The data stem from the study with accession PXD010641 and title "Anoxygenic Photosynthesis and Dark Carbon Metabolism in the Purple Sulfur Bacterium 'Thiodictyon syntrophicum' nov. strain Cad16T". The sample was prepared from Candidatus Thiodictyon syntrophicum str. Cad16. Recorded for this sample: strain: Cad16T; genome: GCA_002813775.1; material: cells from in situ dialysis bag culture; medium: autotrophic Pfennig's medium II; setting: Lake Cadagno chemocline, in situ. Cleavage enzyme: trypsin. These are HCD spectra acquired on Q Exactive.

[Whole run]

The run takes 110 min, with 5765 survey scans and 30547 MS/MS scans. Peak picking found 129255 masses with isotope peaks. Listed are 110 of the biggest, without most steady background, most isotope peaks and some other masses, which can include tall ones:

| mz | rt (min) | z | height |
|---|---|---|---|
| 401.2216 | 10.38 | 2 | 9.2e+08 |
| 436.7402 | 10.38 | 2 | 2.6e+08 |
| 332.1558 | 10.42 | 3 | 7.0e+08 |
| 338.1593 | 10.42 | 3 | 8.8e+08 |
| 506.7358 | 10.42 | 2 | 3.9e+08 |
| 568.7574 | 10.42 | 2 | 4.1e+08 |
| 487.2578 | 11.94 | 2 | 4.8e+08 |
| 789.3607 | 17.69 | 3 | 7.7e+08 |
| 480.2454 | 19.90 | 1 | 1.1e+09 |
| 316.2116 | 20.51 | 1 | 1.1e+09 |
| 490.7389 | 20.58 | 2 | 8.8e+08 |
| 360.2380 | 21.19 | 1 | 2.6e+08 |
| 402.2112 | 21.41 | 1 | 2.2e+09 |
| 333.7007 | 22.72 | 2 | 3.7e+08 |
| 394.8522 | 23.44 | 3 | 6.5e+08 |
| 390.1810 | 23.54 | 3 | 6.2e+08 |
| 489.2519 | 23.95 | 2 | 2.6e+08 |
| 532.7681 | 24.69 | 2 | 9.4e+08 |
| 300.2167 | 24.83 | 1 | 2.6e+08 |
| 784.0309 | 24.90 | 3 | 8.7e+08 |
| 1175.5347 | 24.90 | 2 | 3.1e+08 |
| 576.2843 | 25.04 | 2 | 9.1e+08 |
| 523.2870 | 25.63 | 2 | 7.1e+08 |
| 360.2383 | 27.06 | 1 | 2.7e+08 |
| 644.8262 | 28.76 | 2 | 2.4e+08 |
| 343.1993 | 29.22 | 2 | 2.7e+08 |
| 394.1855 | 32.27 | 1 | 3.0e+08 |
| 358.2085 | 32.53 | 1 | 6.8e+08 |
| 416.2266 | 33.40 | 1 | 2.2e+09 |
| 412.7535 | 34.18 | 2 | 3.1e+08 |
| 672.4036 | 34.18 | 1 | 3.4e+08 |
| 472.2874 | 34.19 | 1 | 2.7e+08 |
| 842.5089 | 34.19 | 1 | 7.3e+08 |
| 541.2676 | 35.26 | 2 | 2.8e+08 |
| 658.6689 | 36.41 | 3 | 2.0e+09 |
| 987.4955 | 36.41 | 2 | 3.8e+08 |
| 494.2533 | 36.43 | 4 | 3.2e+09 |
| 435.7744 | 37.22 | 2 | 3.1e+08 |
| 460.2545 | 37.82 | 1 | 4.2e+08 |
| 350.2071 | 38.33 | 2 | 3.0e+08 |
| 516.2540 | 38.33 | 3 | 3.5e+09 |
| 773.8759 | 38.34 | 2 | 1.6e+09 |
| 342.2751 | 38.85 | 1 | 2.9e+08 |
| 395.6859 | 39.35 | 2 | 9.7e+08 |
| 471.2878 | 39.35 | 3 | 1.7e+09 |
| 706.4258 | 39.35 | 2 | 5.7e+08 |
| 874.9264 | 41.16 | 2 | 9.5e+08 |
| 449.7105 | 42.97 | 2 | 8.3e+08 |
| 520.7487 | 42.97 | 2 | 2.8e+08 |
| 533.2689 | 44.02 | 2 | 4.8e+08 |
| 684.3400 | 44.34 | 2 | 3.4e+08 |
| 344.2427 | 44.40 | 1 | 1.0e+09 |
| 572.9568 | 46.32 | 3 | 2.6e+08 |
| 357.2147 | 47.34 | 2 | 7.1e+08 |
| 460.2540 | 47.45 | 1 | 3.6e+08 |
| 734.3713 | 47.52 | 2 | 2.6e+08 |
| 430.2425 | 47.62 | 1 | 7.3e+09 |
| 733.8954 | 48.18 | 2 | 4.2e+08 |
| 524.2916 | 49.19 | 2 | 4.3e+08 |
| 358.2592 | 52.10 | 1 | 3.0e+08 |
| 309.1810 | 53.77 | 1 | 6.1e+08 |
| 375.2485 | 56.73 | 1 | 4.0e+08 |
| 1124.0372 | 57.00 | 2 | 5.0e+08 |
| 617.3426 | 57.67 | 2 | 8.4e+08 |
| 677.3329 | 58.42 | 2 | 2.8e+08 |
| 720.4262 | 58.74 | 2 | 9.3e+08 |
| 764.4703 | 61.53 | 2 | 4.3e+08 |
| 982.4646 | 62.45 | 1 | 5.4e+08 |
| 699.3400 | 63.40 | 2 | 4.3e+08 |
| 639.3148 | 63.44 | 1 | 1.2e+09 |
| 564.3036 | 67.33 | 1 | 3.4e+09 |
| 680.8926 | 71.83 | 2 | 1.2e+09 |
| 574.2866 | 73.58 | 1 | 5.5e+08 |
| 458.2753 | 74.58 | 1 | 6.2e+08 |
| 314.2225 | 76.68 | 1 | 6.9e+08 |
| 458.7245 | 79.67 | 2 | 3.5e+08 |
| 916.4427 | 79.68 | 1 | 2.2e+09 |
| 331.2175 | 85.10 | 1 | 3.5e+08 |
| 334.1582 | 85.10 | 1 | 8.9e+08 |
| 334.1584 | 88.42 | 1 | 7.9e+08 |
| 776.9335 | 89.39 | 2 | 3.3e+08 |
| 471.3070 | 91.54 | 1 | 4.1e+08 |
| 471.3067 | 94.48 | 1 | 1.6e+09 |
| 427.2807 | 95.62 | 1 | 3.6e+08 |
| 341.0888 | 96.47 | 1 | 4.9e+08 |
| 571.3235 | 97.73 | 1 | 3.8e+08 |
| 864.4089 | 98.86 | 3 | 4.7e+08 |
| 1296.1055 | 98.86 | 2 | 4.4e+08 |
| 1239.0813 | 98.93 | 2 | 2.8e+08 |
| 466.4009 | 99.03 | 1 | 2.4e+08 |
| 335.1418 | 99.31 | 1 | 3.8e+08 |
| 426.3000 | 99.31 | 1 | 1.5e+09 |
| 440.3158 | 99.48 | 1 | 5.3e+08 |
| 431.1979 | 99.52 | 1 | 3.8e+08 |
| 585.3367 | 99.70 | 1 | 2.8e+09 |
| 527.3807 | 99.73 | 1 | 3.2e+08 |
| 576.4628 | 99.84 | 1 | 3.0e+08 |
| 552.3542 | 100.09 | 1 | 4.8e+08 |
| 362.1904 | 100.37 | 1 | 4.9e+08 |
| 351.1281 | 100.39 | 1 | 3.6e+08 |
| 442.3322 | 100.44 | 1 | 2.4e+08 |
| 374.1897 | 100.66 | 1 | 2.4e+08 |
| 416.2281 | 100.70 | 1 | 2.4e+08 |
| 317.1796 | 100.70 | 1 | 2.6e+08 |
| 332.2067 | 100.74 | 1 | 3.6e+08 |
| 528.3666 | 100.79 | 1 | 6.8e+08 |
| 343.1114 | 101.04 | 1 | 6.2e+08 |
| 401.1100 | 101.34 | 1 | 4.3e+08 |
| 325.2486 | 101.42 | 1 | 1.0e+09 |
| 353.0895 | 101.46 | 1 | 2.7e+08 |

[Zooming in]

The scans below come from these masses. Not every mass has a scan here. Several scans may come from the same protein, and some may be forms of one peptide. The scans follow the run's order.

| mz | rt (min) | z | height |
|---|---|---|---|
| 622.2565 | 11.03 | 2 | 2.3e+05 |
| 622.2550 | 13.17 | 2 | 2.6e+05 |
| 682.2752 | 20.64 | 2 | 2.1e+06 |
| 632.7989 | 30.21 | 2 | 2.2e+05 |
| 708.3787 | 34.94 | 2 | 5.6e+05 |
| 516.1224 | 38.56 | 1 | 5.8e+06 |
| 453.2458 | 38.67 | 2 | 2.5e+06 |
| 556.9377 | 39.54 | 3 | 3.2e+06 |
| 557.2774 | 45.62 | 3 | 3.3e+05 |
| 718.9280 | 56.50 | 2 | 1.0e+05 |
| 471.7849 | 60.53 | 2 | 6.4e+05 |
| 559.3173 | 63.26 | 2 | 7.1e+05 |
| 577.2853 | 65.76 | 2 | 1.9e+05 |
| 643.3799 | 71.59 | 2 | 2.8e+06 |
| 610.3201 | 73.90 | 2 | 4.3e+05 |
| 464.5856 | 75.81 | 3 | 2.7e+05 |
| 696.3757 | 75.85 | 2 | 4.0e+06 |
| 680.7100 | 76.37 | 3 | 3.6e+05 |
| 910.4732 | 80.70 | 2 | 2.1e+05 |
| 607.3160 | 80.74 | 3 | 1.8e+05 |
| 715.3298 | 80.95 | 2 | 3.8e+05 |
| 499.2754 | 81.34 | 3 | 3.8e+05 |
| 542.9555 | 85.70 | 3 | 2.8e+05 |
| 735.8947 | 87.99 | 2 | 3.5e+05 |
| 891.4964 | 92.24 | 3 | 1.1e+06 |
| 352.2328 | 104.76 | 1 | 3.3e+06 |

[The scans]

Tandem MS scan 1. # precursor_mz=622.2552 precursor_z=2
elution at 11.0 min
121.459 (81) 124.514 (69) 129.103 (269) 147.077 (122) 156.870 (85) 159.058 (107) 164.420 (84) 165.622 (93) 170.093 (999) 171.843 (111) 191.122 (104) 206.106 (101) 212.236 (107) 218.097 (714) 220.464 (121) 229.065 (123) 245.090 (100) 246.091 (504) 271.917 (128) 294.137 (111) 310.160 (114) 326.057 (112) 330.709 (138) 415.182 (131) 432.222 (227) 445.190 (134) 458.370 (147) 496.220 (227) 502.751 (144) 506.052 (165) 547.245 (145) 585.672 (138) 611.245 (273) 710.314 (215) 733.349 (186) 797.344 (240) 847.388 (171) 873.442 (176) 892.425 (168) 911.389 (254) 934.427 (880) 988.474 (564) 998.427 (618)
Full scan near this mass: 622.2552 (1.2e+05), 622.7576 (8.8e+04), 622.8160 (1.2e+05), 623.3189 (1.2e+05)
Peak annotations: 496.220 [y4]; 611.245 [y5 +D]; 710.314 [y6 +V]; 797.344 [y7 +S]; 911.389 [y8 +N]; 998.427 [y9 +S]; 246.091 [b2 +NM]; 432.222 [y4-CH4SO]; 547.245 [y5-CH4SO]; 733.349 [y7-CH4SO]; 847.388 [y8-CH4SO]; 934.427 [y9-CH4SO]; 229.065 [b2-NH3]; 218.097 [a2]
Candidates:
1. NMSNSVDSM(+15.99)SR - 99%

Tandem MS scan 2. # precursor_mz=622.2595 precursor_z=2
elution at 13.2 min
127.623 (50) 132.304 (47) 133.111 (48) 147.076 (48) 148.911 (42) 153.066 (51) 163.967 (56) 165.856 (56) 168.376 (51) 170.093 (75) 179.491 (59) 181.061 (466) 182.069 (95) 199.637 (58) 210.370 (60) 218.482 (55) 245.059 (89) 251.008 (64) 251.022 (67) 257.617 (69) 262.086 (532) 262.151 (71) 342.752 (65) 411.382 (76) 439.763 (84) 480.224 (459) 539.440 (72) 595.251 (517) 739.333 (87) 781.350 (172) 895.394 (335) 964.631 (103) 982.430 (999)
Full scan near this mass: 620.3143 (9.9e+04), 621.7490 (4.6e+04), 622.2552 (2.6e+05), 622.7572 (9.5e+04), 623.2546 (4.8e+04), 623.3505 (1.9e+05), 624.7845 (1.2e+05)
Peak annotations: 262.151 [y2 +SR]; 480.224 [y4 +SM]; 595.251 [y5 +D]; 781.350 [y7 +SV]; 895.394 [y8 +N]; 982.430 [y9 +S]; 262.086 [b2 +NM(+15.99)]; 245.059 [b2-NH3]
Candidates:
1. NM(+15.99)SNSVDSMSR - 90%

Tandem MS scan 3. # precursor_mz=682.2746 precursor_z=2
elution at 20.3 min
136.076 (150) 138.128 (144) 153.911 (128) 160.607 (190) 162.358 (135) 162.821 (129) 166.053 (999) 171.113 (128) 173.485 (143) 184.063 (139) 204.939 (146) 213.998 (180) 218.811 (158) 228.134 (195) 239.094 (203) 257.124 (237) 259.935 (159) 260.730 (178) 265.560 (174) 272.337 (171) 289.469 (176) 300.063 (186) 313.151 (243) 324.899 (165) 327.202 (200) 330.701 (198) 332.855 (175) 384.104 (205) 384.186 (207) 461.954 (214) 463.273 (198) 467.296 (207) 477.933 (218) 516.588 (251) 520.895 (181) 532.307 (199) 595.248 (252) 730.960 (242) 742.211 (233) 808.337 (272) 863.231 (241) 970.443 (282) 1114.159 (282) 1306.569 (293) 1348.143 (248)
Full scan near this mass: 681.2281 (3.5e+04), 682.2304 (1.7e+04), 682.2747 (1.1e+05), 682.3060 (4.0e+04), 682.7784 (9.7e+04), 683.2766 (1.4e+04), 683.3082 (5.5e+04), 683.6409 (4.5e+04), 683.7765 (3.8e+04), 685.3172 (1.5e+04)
Peak annotations: none made
Candidates: none found

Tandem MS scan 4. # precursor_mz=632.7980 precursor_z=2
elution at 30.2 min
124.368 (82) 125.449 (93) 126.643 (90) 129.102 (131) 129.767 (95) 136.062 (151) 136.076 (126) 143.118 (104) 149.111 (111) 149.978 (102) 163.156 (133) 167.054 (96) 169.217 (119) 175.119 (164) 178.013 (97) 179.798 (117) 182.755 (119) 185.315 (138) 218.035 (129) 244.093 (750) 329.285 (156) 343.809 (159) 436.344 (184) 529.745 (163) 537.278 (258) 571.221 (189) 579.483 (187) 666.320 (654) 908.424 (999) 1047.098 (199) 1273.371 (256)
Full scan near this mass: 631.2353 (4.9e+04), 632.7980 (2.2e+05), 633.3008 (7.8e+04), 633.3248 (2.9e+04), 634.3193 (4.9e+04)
Peak annotations: 175.119 [y1 +R]; 537.278 [y4 +AQY]; 666.320 [y5 +E]; 908.424 [y8 +GNA]; 244.093 [b3 +GAD]; 136.076 [imm. Y]
Candidates:
1. GADLGNAEAQYR - 90%

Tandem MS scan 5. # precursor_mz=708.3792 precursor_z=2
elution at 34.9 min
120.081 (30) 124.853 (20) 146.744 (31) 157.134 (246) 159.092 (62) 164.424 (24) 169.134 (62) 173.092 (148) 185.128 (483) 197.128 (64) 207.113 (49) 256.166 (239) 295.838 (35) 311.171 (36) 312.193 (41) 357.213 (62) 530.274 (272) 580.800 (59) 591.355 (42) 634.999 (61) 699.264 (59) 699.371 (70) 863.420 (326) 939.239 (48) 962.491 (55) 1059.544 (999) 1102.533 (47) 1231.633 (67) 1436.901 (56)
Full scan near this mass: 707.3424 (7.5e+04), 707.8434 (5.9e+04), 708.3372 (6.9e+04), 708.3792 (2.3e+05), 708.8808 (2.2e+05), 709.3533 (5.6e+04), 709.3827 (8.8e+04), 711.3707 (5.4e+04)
Peak annotations: 863.420 [y8]; 962.491 [y9 +V]; 1059.544 [y10 +P]; 530.274 [y10++]; 580.800 [y11++ +T]; 1231.633 [y12 +A]; 185.128 [b2 +AL]; 256.166 [b3 +A]; 357.213 [b4 +T]; 157.134 [a2]; 699.371 [p-H2O++]; 169.134 [int(PV-CO)]; 173.092 [int(AT)]; 197.128 [int(PV)]
Candidates:
1. ALATPVSSNTAVER - 90%

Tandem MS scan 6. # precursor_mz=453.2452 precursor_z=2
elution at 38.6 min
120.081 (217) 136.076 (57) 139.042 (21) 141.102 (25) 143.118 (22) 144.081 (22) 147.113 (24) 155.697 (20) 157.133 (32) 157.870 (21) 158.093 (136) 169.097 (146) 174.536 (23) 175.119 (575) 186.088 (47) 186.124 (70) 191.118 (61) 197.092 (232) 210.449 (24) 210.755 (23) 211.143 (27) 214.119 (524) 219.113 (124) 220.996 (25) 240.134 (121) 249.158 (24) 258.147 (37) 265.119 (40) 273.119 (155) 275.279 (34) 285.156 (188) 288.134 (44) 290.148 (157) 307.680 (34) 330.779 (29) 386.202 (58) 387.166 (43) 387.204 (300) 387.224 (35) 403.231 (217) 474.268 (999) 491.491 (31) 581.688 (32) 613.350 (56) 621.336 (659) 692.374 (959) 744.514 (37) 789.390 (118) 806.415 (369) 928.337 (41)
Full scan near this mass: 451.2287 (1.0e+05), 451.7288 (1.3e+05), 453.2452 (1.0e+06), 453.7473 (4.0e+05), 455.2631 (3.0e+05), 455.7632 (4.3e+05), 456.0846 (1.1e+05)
Peak annotations: 175.119 [y1 +R]; 290.148 [y2 +D]; 403.231 [y3 +I]; 474.268 [y4 +A]; 621.336 [y5 +F]; 692.374 [y6 +A]; 806.415 [y7 +N]; 214.119 [b2 +VN]; 285.156 [b3 +A]; 158.093 [y1-NH3]; 273.119 [y2-NH3]; 386.202 [y3-NH3]; 789.390 [y7-NH3]; 197.092 [b2-NH3]; 186.124 [a2]; 186.088 [int(NA)]; 191.118 [int(AF-CO)]; 219.113 [int(AF)]; 120.081 [imm. F]
Candidates:
1. VNAFAIDR - 99%

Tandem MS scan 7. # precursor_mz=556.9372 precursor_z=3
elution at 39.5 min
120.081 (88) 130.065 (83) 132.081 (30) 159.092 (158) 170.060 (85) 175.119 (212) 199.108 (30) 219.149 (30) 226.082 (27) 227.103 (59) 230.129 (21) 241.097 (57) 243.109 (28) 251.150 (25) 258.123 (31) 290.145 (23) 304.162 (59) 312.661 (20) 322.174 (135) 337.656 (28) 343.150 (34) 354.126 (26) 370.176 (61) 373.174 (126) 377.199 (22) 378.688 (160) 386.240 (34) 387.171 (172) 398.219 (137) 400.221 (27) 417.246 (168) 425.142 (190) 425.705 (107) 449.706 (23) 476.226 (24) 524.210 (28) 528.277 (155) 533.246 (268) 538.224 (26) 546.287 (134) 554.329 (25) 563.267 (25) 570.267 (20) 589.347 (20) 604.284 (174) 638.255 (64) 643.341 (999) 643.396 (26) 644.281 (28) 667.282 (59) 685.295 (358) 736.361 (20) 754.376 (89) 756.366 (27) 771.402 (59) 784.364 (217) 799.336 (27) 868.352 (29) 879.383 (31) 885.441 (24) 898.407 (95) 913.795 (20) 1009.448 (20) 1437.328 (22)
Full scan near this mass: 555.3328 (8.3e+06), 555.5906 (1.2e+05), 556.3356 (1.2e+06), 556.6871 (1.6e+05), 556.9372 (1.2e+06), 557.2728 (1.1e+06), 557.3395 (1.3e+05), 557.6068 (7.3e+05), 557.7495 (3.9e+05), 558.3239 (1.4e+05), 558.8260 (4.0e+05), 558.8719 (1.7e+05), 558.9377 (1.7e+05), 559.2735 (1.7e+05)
Peak annotations: 175.119 [y1 +R]; 304.162 [y2 +E]; 417.246 [y3 +L]; 546.287 [y4 +E]; 643.341 [y5 +P]; 322.174 [y5++]; 771.402 [y6 +Q]; 885.441 [y7 +N]; 398.219 [b3 +FLH]; 570.267 [b5 +GD]; 685.295 [b6 +D]; 343.150 [b6++]; 784.364 [b7 +V]; 898.407 [b8 +N]; 449.706 [b8++]; 400.221 [y3-NH3]; 528.277 [y4-H2O]; 754.376 [y6-NH3]; 377.199 [y6-H2O++]; 667.282 [b6-H2O]; 756.366 [a7]; 199.108 [int(PE-CO)]; 227.103 [int(PE)]; 243.109 [int(NQ)]; 251.150 [int(LH)]; 425.142 [int(HGDD)]; 120.081 [imm. F]
Candidates:
1. FLHGDDVNQPELER - 99%

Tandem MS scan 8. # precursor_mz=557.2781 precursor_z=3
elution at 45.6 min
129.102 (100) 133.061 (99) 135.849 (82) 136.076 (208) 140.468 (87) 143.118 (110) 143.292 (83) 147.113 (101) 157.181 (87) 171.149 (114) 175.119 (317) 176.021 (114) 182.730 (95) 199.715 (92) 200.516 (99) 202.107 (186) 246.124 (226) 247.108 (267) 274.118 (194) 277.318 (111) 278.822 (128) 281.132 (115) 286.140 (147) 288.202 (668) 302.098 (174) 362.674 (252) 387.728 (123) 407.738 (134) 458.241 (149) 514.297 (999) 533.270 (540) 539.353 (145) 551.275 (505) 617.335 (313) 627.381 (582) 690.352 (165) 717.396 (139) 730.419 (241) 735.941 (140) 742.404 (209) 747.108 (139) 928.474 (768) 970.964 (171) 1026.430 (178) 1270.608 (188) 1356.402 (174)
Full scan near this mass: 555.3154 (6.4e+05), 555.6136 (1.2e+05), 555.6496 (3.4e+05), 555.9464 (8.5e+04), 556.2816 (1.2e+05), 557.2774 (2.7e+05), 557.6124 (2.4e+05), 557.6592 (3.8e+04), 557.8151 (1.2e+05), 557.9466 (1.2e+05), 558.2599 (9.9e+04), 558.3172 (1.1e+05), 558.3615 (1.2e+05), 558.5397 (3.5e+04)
Peak annotations: 175.119 [y1 +R]; 288.202 [y2 +I]; 514.297 [y4 +PE]; 627.381 [y5 +L]; 742.404 [y6 +D]; 928.474 [y8 +GE]; 533.270 [y9++ +H]; 274.118 [b2-H2O]; 458.241 [b4-H2O]; 362.674 [b6-H2O++]; 551.275 [p-H2O+++]; 302.098 [int(GED)]; 136.076 [imm. Y]
Candidates:
1. QYIAEHGEDLPEIR - 99%

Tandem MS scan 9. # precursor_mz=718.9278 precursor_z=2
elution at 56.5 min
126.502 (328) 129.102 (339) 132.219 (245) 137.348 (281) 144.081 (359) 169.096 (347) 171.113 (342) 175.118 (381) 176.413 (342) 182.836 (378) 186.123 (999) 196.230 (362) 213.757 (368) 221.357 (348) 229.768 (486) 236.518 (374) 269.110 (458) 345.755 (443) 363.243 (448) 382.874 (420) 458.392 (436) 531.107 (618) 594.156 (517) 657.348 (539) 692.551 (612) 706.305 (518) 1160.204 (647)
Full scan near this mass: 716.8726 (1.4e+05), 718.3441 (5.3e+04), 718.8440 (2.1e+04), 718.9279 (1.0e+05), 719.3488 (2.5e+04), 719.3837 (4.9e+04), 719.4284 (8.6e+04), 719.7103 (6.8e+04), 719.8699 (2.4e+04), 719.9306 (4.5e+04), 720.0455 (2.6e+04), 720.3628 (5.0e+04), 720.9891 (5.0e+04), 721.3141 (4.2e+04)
Peak annotations: none made
Candidates: unknown

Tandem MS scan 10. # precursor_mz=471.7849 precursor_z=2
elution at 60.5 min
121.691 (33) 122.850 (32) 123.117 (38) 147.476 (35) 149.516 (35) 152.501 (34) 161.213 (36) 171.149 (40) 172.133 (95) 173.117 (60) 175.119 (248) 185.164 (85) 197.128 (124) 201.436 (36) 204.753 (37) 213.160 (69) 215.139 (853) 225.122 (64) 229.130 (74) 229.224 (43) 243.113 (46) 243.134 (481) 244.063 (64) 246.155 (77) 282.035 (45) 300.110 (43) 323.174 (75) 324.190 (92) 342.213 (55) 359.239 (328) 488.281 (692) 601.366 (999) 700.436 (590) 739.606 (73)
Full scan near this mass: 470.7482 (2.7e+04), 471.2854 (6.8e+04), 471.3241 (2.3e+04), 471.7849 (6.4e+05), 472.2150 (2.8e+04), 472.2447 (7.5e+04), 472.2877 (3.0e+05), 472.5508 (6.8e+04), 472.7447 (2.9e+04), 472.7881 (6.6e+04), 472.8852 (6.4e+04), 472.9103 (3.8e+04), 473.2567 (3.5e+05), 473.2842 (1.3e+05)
Peak annotations: 175.119 [y1 +R]; 246.155 [y2 +A]; 359.239 [y3 +L]; 488.281 [y4 +E]; 601.366 [y5 +L]; 700.436 [y6 +V]; 243.134 [b2 +EL]; 229.130 [y2-NH3]; 342.213 [y3-NH3]; 225.122 [b2-H2O]; 324.190 [b3-H2O]; 215.139 [a2]; 185.164 [int(LV-CO)]; 213.160 [int(LV)]
Candidates:
1. ELVLELAR - 99%

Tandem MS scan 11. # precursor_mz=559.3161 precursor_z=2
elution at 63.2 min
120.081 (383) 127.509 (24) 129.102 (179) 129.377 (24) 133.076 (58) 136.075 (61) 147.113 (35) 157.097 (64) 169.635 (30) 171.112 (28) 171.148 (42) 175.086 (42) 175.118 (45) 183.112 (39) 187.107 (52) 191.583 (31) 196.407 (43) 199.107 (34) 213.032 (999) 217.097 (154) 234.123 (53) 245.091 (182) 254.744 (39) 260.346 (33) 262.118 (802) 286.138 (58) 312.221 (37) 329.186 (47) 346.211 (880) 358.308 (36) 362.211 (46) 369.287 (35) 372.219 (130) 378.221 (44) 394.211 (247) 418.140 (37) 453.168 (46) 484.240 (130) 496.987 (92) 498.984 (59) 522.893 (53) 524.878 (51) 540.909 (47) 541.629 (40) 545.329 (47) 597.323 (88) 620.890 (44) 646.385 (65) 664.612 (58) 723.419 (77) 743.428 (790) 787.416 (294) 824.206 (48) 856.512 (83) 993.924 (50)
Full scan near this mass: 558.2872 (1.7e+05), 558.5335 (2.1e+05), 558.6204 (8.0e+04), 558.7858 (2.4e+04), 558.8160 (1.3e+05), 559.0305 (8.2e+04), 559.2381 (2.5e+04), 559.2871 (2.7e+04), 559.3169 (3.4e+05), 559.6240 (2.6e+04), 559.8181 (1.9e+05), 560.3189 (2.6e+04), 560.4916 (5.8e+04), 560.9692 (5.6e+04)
Peak annotations: 147.113 [y1 +K]; 545.329 [y5]; 646.385 [y6 +T]; 743.428 [y7 +P]; 372.219 [y7++]; 856.512 [y8 +L]; 262.118 [b2 +FN]; 129.102 [y1-H2O]; 245.091 [b2-NH3]; 234.123 [a2]; 286.138 [int(GEV)]; 484.240 [int(PTGEV)]; 597.323 [int(PTGEVL)]; 120.081 [imm. F]
Candidates:
1. FNLPTGEVLK - 99%

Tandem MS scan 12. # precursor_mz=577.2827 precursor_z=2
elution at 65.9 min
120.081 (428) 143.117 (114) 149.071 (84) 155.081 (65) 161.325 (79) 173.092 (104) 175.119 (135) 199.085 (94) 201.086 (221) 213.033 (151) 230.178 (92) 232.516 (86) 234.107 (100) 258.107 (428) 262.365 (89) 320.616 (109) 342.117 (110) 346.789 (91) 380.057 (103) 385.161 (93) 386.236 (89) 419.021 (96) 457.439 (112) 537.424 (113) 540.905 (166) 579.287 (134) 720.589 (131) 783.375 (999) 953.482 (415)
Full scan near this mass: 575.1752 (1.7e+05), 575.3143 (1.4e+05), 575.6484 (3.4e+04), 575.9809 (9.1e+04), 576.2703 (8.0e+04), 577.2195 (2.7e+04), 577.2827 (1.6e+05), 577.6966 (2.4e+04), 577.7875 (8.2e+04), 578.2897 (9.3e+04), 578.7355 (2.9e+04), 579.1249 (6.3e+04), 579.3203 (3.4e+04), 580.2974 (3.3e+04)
Peak annotations: 175.119 [y1 +R]; 579.287 [y5]; 783.375 [y7 +GF]; 953.482 [y9 +GL]; 201.086 [b2 +AE]; 258.107 [b3 +G]; 173.092 [a2]; 120.081 [imm. F]
Candidates:
1. AEGLGFADFAR - 75%

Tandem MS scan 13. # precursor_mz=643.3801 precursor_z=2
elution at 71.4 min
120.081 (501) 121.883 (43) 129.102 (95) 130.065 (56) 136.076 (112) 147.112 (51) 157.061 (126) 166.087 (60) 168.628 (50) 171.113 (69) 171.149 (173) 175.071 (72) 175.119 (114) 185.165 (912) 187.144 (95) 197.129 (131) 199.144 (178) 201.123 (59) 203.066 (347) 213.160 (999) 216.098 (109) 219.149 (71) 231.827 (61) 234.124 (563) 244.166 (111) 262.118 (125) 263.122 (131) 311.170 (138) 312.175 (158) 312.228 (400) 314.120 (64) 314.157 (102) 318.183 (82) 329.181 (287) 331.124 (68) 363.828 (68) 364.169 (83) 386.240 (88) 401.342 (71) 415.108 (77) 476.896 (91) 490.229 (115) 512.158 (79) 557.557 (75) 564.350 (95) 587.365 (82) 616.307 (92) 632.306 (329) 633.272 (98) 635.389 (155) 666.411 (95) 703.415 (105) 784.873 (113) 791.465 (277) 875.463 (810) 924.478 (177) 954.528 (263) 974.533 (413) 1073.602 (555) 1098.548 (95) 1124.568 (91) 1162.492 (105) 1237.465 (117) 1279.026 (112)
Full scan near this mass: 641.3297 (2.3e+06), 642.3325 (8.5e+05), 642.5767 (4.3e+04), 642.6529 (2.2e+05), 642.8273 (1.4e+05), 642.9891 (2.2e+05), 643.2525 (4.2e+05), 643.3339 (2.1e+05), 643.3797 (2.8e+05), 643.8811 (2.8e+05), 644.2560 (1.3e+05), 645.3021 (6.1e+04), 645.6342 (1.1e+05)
Peak annotations: 147.112 [y1 +K]; 244.166 [y2 +P]; 386.240 [y4 +AA]; 703.415 [y7 +FAV]; 875.463 [y9 +GD]; 974.533 [y10 +V]; 1073.602 [y11 +V]; 213.160 [b2 +LV]; 312.228 [b3 +V]; 129.102 [y1-H2O]; 185.165 [a2]; 171.113 [int(AV)]; 171.149 [int(VV-CO)]; 199.144 [int(VV)]; 318.183 [int(FAV)]; 120.081 [imm. F]
Candidates:
1. LVVVGDFAVAAPK - 99%

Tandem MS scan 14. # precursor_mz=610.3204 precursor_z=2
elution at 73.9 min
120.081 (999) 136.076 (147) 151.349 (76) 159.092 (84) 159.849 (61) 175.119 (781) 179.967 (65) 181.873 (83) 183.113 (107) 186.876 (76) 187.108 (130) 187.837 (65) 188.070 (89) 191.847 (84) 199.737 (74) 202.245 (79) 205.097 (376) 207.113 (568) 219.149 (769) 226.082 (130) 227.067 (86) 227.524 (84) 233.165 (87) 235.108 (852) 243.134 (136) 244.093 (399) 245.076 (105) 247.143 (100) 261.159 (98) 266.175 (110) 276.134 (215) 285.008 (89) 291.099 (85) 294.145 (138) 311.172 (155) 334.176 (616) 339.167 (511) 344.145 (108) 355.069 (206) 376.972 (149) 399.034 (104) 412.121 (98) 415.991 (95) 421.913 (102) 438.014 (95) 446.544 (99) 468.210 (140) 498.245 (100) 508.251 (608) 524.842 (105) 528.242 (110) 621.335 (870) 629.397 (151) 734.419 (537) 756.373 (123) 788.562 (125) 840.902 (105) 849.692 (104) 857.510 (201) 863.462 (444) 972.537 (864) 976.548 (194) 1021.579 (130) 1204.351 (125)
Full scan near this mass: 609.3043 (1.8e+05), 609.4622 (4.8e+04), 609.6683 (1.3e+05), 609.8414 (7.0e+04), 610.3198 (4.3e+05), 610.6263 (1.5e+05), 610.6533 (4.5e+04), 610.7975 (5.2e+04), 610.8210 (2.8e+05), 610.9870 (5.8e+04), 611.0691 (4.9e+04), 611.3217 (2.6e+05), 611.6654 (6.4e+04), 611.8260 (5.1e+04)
Peak annotations: 175.119 [y1 +R]; 508.251 [y4 +FAD]; 621.335 [y5 +L]; 311.172 [y5++]; 734.419 [y6 +I]; 863.462 [y7 +E]; 976.548 [y8 +L]; 244.093 [b2 +EN]; 226.082 [b2-H2O]; 227.067 [b2-NH3]; 339.167 [b3-H2O]; 468.210 [b4-H2O]; 120.081 [imm. F]
Candidates:
1. ENLEILFADR - 99%

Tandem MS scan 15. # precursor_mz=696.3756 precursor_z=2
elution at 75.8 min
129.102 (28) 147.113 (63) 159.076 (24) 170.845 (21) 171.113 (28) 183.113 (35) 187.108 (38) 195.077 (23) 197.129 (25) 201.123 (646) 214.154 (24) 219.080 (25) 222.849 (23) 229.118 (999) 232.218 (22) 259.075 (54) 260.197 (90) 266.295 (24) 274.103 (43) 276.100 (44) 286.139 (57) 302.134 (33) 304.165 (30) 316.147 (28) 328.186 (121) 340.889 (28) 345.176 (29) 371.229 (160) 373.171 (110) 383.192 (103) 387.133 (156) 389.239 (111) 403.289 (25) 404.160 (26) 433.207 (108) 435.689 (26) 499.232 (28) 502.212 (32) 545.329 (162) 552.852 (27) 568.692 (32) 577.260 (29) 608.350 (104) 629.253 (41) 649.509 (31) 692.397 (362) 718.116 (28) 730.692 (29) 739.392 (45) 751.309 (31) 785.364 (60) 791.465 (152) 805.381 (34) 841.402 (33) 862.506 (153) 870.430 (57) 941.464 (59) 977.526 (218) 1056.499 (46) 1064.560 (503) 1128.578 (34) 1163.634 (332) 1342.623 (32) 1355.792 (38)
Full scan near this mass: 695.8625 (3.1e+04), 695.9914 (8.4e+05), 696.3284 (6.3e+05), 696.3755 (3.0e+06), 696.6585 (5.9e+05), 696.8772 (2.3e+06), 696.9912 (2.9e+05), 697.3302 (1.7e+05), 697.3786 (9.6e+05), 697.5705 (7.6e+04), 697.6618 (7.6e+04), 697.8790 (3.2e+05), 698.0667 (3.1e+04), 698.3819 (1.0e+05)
Peak annotations: 147.113 [y1 +K]; 260.197 [y2 +L]; 389.239 [y3 +E]; 545.329 [y5 +GV]; 692.397 [y6 +F]; 791.465 [y7 +V]; 862.506 [y8 +A]; 977.526 [y9 +D]; 1064.560 [y10 +S]; 1163.634 [y11 +V]; 229.118 [b2 +VE]; 328.186 [b3 +V]; 129.102 [y1-H2O]; 371.229 [y3-H2O]; 201.123 [a2]; 171.113 [int(AV)]; 187.108 [int(VS)]; 274.103 [int(SDA)]; 286.139 [int(DAV)]; 302.134 [int(VSD)]; 304.165 [int(VFG)]; 316.147 [int(EVS)]; 373.171 [int(VSDA)]; 433.207 [int(DAVF)]
Candidates:
1. VEVSDAVFGVELK - 99%
Looks chimeric with: QM(+15.99)QIPGLDMDAMMAAYRK (3+), giving 276.100 [b2]; 404.160 [b3]; 608.350 [y5]; 739.392 [y6]; 870.430 [y7]; 941.464 [y8]; 1056.499 [y9]

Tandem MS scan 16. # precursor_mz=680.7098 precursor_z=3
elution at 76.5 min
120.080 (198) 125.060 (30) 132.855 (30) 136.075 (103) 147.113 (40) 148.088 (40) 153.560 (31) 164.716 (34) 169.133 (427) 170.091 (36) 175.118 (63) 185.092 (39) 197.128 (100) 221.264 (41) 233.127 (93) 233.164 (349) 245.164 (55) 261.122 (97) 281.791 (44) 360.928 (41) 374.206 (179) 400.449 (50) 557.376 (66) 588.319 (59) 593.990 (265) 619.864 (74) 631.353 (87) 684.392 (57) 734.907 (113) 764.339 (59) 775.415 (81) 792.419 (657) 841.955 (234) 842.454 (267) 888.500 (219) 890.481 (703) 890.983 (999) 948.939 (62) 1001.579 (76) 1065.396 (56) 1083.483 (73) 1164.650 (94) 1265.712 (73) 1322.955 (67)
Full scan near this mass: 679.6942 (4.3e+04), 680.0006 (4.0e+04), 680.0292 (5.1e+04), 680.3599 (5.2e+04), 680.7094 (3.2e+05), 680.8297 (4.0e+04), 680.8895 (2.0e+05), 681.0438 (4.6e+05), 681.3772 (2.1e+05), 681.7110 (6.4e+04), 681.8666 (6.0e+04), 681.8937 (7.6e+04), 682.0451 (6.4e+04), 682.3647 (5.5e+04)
Peak annotations: 175.118 [y1 +R]; 557.376 [y5]; 619.864 [y11++]; 684.392 [y12++ +E]; 734.907 [y13++ +T]; 792.419 [y14++ +D]; 841.955 [y15++ +V]; 890.481 [y16++ +P]; 593.990 [y16+++]; 233.164 [a2]; 120.080 [imm. F]; 842.454 [y15++ 13C]; 890.983 [y16++ 13C]
Candidates:
1. FIPVDTEAIRPEDVVLAR - 90%

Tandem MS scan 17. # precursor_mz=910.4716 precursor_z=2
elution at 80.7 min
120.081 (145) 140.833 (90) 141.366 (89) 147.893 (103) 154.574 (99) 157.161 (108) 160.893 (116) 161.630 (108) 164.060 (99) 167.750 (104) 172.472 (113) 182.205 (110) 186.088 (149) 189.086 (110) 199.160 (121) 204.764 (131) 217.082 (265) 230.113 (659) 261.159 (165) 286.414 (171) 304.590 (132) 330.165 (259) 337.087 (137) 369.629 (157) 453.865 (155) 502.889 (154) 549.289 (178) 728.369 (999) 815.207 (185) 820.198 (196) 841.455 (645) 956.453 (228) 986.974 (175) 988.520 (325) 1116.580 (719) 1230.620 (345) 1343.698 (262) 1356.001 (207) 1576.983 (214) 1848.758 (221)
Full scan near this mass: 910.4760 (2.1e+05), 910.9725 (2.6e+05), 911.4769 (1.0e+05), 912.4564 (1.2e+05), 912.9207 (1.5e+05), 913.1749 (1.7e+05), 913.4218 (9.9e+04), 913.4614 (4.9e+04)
Peak annotations: 728.369 [y6]; 841.455 [y7 +L]; 988.520 [y8 +F]; 1116.580 [y10 +GA]; 1230.620 [y11 +N]; 1343.698 [y12 +L]; 217.082 [b2 +SE]; 330.165 [b3 +I]; 189.086 [a2]; 261.159 [int(IF)]; 120.081 [imm. F]
Candidates:
1. SEIFLNGAFLPQEQAR - 99%

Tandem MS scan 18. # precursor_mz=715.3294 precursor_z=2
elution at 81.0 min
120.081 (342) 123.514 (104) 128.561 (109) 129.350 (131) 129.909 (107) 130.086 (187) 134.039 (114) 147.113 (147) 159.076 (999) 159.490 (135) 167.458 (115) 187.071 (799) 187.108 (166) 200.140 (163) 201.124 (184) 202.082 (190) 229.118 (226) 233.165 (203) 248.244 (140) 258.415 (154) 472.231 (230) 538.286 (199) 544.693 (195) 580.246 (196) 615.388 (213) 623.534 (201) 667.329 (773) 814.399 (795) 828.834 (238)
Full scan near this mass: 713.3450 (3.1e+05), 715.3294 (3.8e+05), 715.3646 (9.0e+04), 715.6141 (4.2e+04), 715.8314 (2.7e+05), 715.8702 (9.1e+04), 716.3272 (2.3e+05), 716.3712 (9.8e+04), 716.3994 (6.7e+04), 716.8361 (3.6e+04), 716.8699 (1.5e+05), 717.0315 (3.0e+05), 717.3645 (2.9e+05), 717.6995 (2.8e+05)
Peak annotations: 147.113 [y1 +K]; 538.286 [y4 +DYI]; 667.329 [y5 +E]; 814.399 [y6 +F]; 187.071 [b2 +DA]; 130.086 [y1-NH3]; 159.076 [a2]; 201.124 [int(DL-CO)]; 202.082 [int(SN)]; 229.118 [int(DL)]; 120.081 [imm. F]
Candidates:
1. DASNDLFEDYIK - 90%

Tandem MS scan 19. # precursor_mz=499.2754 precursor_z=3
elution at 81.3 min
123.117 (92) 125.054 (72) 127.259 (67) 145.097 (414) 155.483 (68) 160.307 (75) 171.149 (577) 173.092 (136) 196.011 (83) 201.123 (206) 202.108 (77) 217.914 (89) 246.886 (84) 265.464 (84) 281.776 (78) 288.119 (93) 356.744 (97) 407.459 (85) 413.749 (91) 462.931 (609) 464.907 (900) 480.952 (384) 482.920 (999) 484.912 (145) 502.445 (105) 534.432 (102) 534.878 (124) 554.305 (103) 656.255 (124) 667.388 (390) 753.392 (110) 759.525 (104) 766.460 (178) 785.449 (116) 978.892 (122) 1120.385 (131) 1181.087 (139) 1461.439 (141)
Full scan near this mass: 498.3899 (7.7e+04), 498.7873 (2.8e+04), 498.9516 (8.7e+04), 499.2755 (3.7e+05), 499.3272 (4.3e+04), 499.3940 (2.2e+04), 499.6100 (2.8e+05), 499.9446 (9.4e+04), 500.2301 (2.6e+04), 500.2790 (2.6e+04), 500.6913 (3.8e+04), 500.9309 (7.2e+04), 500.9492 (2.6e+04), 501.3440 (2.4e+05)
Peak annotations: 554.305 [y4]; 667.388 [y5 +L]; 766.460 [y6 +V]; 173.092 [b2 +TA]; 288.119 [b3 +D]; 145.097 [a2]
Candidates:
1. TADIESLVLEHLR - 90%

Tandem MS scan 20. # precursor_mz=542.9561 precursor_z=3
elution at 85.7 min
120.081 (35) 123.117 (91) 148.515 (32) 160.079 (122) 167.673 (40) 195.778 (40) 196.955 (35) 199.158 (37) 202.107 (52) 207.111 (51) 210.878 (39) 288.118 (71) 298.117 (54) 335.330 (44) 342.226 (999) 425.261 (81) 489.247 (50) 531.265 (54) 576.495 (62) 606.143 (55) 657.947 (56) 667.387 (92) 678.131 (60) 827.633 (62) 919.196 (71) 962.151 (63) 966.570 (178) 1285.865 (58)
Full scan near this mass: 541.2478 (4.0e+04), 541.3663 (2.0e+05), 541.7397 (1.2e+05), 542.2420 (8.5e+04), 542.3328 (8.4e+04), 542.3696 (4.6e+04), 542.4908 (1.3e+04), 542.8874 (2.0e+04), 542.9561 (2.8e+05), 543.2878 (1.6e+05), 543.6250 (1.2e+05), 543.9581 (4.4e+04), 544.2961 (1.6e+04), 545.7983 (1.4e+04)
Peak annotations: 425.261 [y3 +HLR]; 667.387 [y5 +LE]; 966.570 [y8 +SLV]
Candidates:
1. MTADIESLVLEHLR - 60%

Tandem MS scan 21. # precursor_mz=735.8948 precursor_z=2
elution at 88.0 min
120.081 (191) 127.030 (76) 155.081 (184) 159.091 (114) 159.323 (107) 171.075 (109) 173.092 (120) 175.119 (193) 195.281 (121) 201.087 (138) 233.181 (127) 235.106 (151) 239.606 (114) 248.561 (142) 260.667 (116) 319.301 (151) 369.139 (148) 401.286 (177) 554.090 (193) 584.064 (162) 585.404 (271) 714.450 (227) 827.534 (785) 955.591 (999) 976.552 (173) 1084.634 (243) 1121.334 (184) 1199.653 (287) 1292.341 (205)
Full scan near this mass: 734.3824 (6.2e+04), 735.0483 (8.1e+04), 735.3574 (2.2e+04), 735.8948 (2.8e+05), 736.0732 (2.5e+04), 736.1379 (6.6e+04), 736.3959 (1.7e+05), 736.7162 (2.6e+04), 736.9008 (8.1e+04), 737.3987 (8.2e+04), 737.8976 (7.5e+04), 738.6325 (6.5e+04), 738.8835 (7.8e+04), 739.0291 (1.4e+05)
Peak annotations: 175.119 [y1 +R]; 401.286 [y3 +LL]; 585.404 [y5 +AI]; 714.450 [y6 +E]; 827.534 [y7 +L]; 955.591 [y9 +GA]; 1084.634 [y10 +E]; 1199.653 [y11 +D]; 201.087 [b2 +EA]; 369.139 [b4-H2O]; 173.092 [a2]
Candidates:
1. EAADEGALEAILLR - 99%

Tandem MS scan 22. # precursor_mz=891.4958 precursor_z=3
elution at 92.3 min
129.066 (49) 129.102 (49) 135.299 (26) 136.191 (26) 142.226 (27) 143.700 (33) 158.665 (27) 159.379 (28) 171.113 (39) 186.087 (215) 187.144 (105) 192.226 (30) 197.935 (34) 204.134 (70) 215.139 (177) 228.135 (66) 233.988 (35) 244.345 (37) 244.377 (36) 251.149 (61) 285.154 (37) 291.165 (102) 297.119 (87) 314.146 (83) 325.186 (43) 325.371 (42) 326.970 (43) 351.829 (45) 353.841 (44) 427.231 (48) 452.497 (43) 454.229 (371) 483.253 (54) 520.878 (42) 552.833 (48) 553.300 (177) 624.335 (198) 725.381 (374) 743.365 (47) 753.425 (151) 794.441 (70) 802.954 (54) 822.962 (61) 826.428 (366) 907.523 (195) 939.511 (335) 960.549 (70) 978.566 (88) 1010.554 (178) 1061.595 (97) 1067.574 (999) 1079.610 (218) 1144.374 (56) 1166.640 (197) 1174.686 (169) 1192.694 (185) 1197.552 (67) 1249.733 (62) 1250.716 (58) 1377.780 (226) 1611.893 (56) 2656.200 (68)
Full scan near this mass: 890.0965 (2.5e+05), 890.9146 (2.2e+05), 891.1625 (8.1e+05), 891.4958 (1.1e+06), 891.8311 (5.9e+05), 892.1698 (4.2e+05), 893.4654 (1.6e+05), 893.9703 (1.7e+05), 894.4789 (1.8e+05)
Peak annotations: 204.134 [y2 +GK]; 291.165 [y3 +S]; 454.229 [y4 +Y]; 553.300 [y5 +V]; 624.335 [y6 +A]; 725.381 [y7 +T]; 826.428 [y8 +T]; 939.511 [y9 +L]; 1010.554 [y10 +A]; 1067.574 [y11 +G]; 1166.640 [y12 +V]; 215.139 [b2 +LT]; 794.441 [b7]; 907.523 [b8 +L]; 978.566 [b9 +A]; 1079.610 [b10 +T]; 1192.694 [b11 +L]; 1377.780 [b13 +GQ]; 753.425 [b14++ +Q]; 802.954 [b15++ +V]; 129.102 [y1-H2O]; 960.549 [b9-H2O]; 1061.595 [b10-H2O]; 1174.686 [b11-H2O]; 822.962 [b16-NH3++]; 187.144 [a2]; 129.066 [int(GA)]; 171.113 [int(LG)]; 186.087 [int(GQ)]; 228.135 [int(QV)]; 251.149 [int(LH)]; 285.154 [int(QVG)]; 314.146 [int(GQQ)]; 427.231 [int(LGQQ)]
Candidates:
1. LTSIELHLATLGQQVGALTTAVYSGK as its M+1 isotope - 99%

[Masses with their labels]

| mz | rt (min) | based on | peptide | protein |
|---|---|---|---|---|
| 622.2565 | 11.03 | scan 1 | NMSNSVDSM(+15.99)SR | Uncharacterized protein (A0A2K8UGR7) |
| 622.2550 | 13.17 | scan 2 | NM(+15.99)SNSVDSMSR | Uncharacterized protein (A0A2K8UGR7) |
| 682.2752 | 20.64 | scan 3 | unknown | - |
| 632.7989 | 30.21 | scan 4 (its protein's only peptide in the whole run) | GADLGNAEAQYR | Cobalamin biosynthesis protein CobT (A0A2K8U4R9) (rests on one peptide) |
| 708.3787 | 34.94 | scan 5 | ALATPVSSNTAVER | Phosphomannomutase (A0A2K8U3B9) |
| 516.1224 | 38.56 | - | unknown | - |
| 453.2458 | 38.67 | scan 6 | VNAFAIDR | Uncharacterized protein (A0A2K8UGR7) |
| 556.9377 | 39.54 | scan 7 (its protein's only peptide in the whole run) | FLHGDDVNQPELER | PAS sensor protein (A0A2K8U7Q1) (rests on one peptide) |
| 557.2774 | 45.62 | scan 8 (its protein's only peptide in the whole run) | QYIAEHGEDLPEIR | Probable phosphoketolase (A0A2K8UCM4) (rests on one peptide) |
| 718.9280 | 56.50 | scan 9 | unknown | - |
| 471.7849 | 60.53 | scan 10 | ELVLELAR | Aminodeoxychorismate lyase (A0A2K8UDC1) |
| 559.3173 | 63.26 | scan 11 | FNLPTGEVLK | Phosphomannomutase (A0A2K8U3B9) |
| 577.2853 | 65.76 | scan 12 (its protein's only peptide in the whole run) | AEGLGFADFAR (uncertain) | gshA, if the peptide is right (rests on one peptide) |
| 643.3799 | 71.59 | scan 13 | LVVVGDFAVAAPK | rplD |
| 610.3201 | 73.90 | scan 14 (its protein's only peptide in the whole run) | ENLEILFADR | Putative restriction endonuclease domain-containing protein (A0A2K8U700) (rests on one peptide) |
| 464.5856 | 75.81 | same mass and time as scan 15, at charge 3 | VEVSDAVFGVELK | rplD |
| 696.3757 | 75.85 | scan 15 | VEVSDAVFGVELK | rplD |
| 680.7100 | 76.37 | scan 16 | FIPVDTEAIRPEDVVLAR | Phosphomannomutase (A0A2K8U3B9) |
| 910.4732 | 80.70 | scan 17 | SEIFLNGAFLPQEQAR | Aminodeoxychorismate lyase (A0A2K8UDC1) |
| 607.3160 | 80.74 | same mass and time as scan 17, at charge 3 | SEIFLNGAFLPQEQAR | Aminodeoxychorismate lyase (A0A2K8UDC1) |
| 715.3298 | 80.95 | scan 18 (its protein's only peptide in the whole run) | DASNDLFEDYIK | Uncharacterized protein (A0A2K8UJ97) (rests on one peptide) |
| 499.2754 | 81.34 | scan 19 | TADIESLVLEHLR | Uncharacterized protein (A0A2K8UBG9) |
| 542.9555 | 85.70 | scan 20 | MTADIESLVLEHLR (uncertain) | Uncharacterized protein (A0A2K8UBG9), if the peptide is right |
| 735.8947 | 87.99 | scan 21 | EAADEGALEAILLR | Aminodeoxychorismate lyase (A0A2K8UDC1) |
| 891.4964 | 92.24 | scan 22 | LTSIELHLATLGQQVGALTTAVYSGK as its M+1 isotope | Uncharacterized protein (A0A2K8UBG9) |
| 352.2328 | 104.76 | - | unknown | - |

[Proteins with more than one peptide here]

- Scans 1, 2 and 6: 2 peptides of Uncharacterized protein (THSYN_13870, A0A2K8UGR7, Candidatus Thiodictyon). These scans cover residues 16-23 and 98-108 of its 161 residues.
- Scans 5, 11 and 16: 3 peptides of Phosphomannomutase (THSYN_02320, A0A2K8U3B9, Candidatus Thiodictyon). These scans cover residues 121-130, 224-241 and 289-302 of its 496 residues.
- Scans 10, 17 and 21: 3 peptides of Aminodeoxychorismate lyase (THSYN_23285, A0A2K8UDC1, Candidatus Thiodictyon). These scans cover residues 2-17, 160-173 and 209-216 of its 286 residues.
- Scans 13 and 15: 2 peptides of Large ribosomal subunit protein uL4 (rplD, A0A2K8UDK6, Candidatus Thiodictyon). These scans cover residues 14-26 and 120-132 of its 203 residues.
- Scans 19 and 22: 2 peptides of Uncharacterized protein (THSYN_19580, A0A2K8UBG9, Candidatus Thiodictyon). These scans cover residues 2-14 and 27-52 of its 74 residues. Scan 20 may belong here too.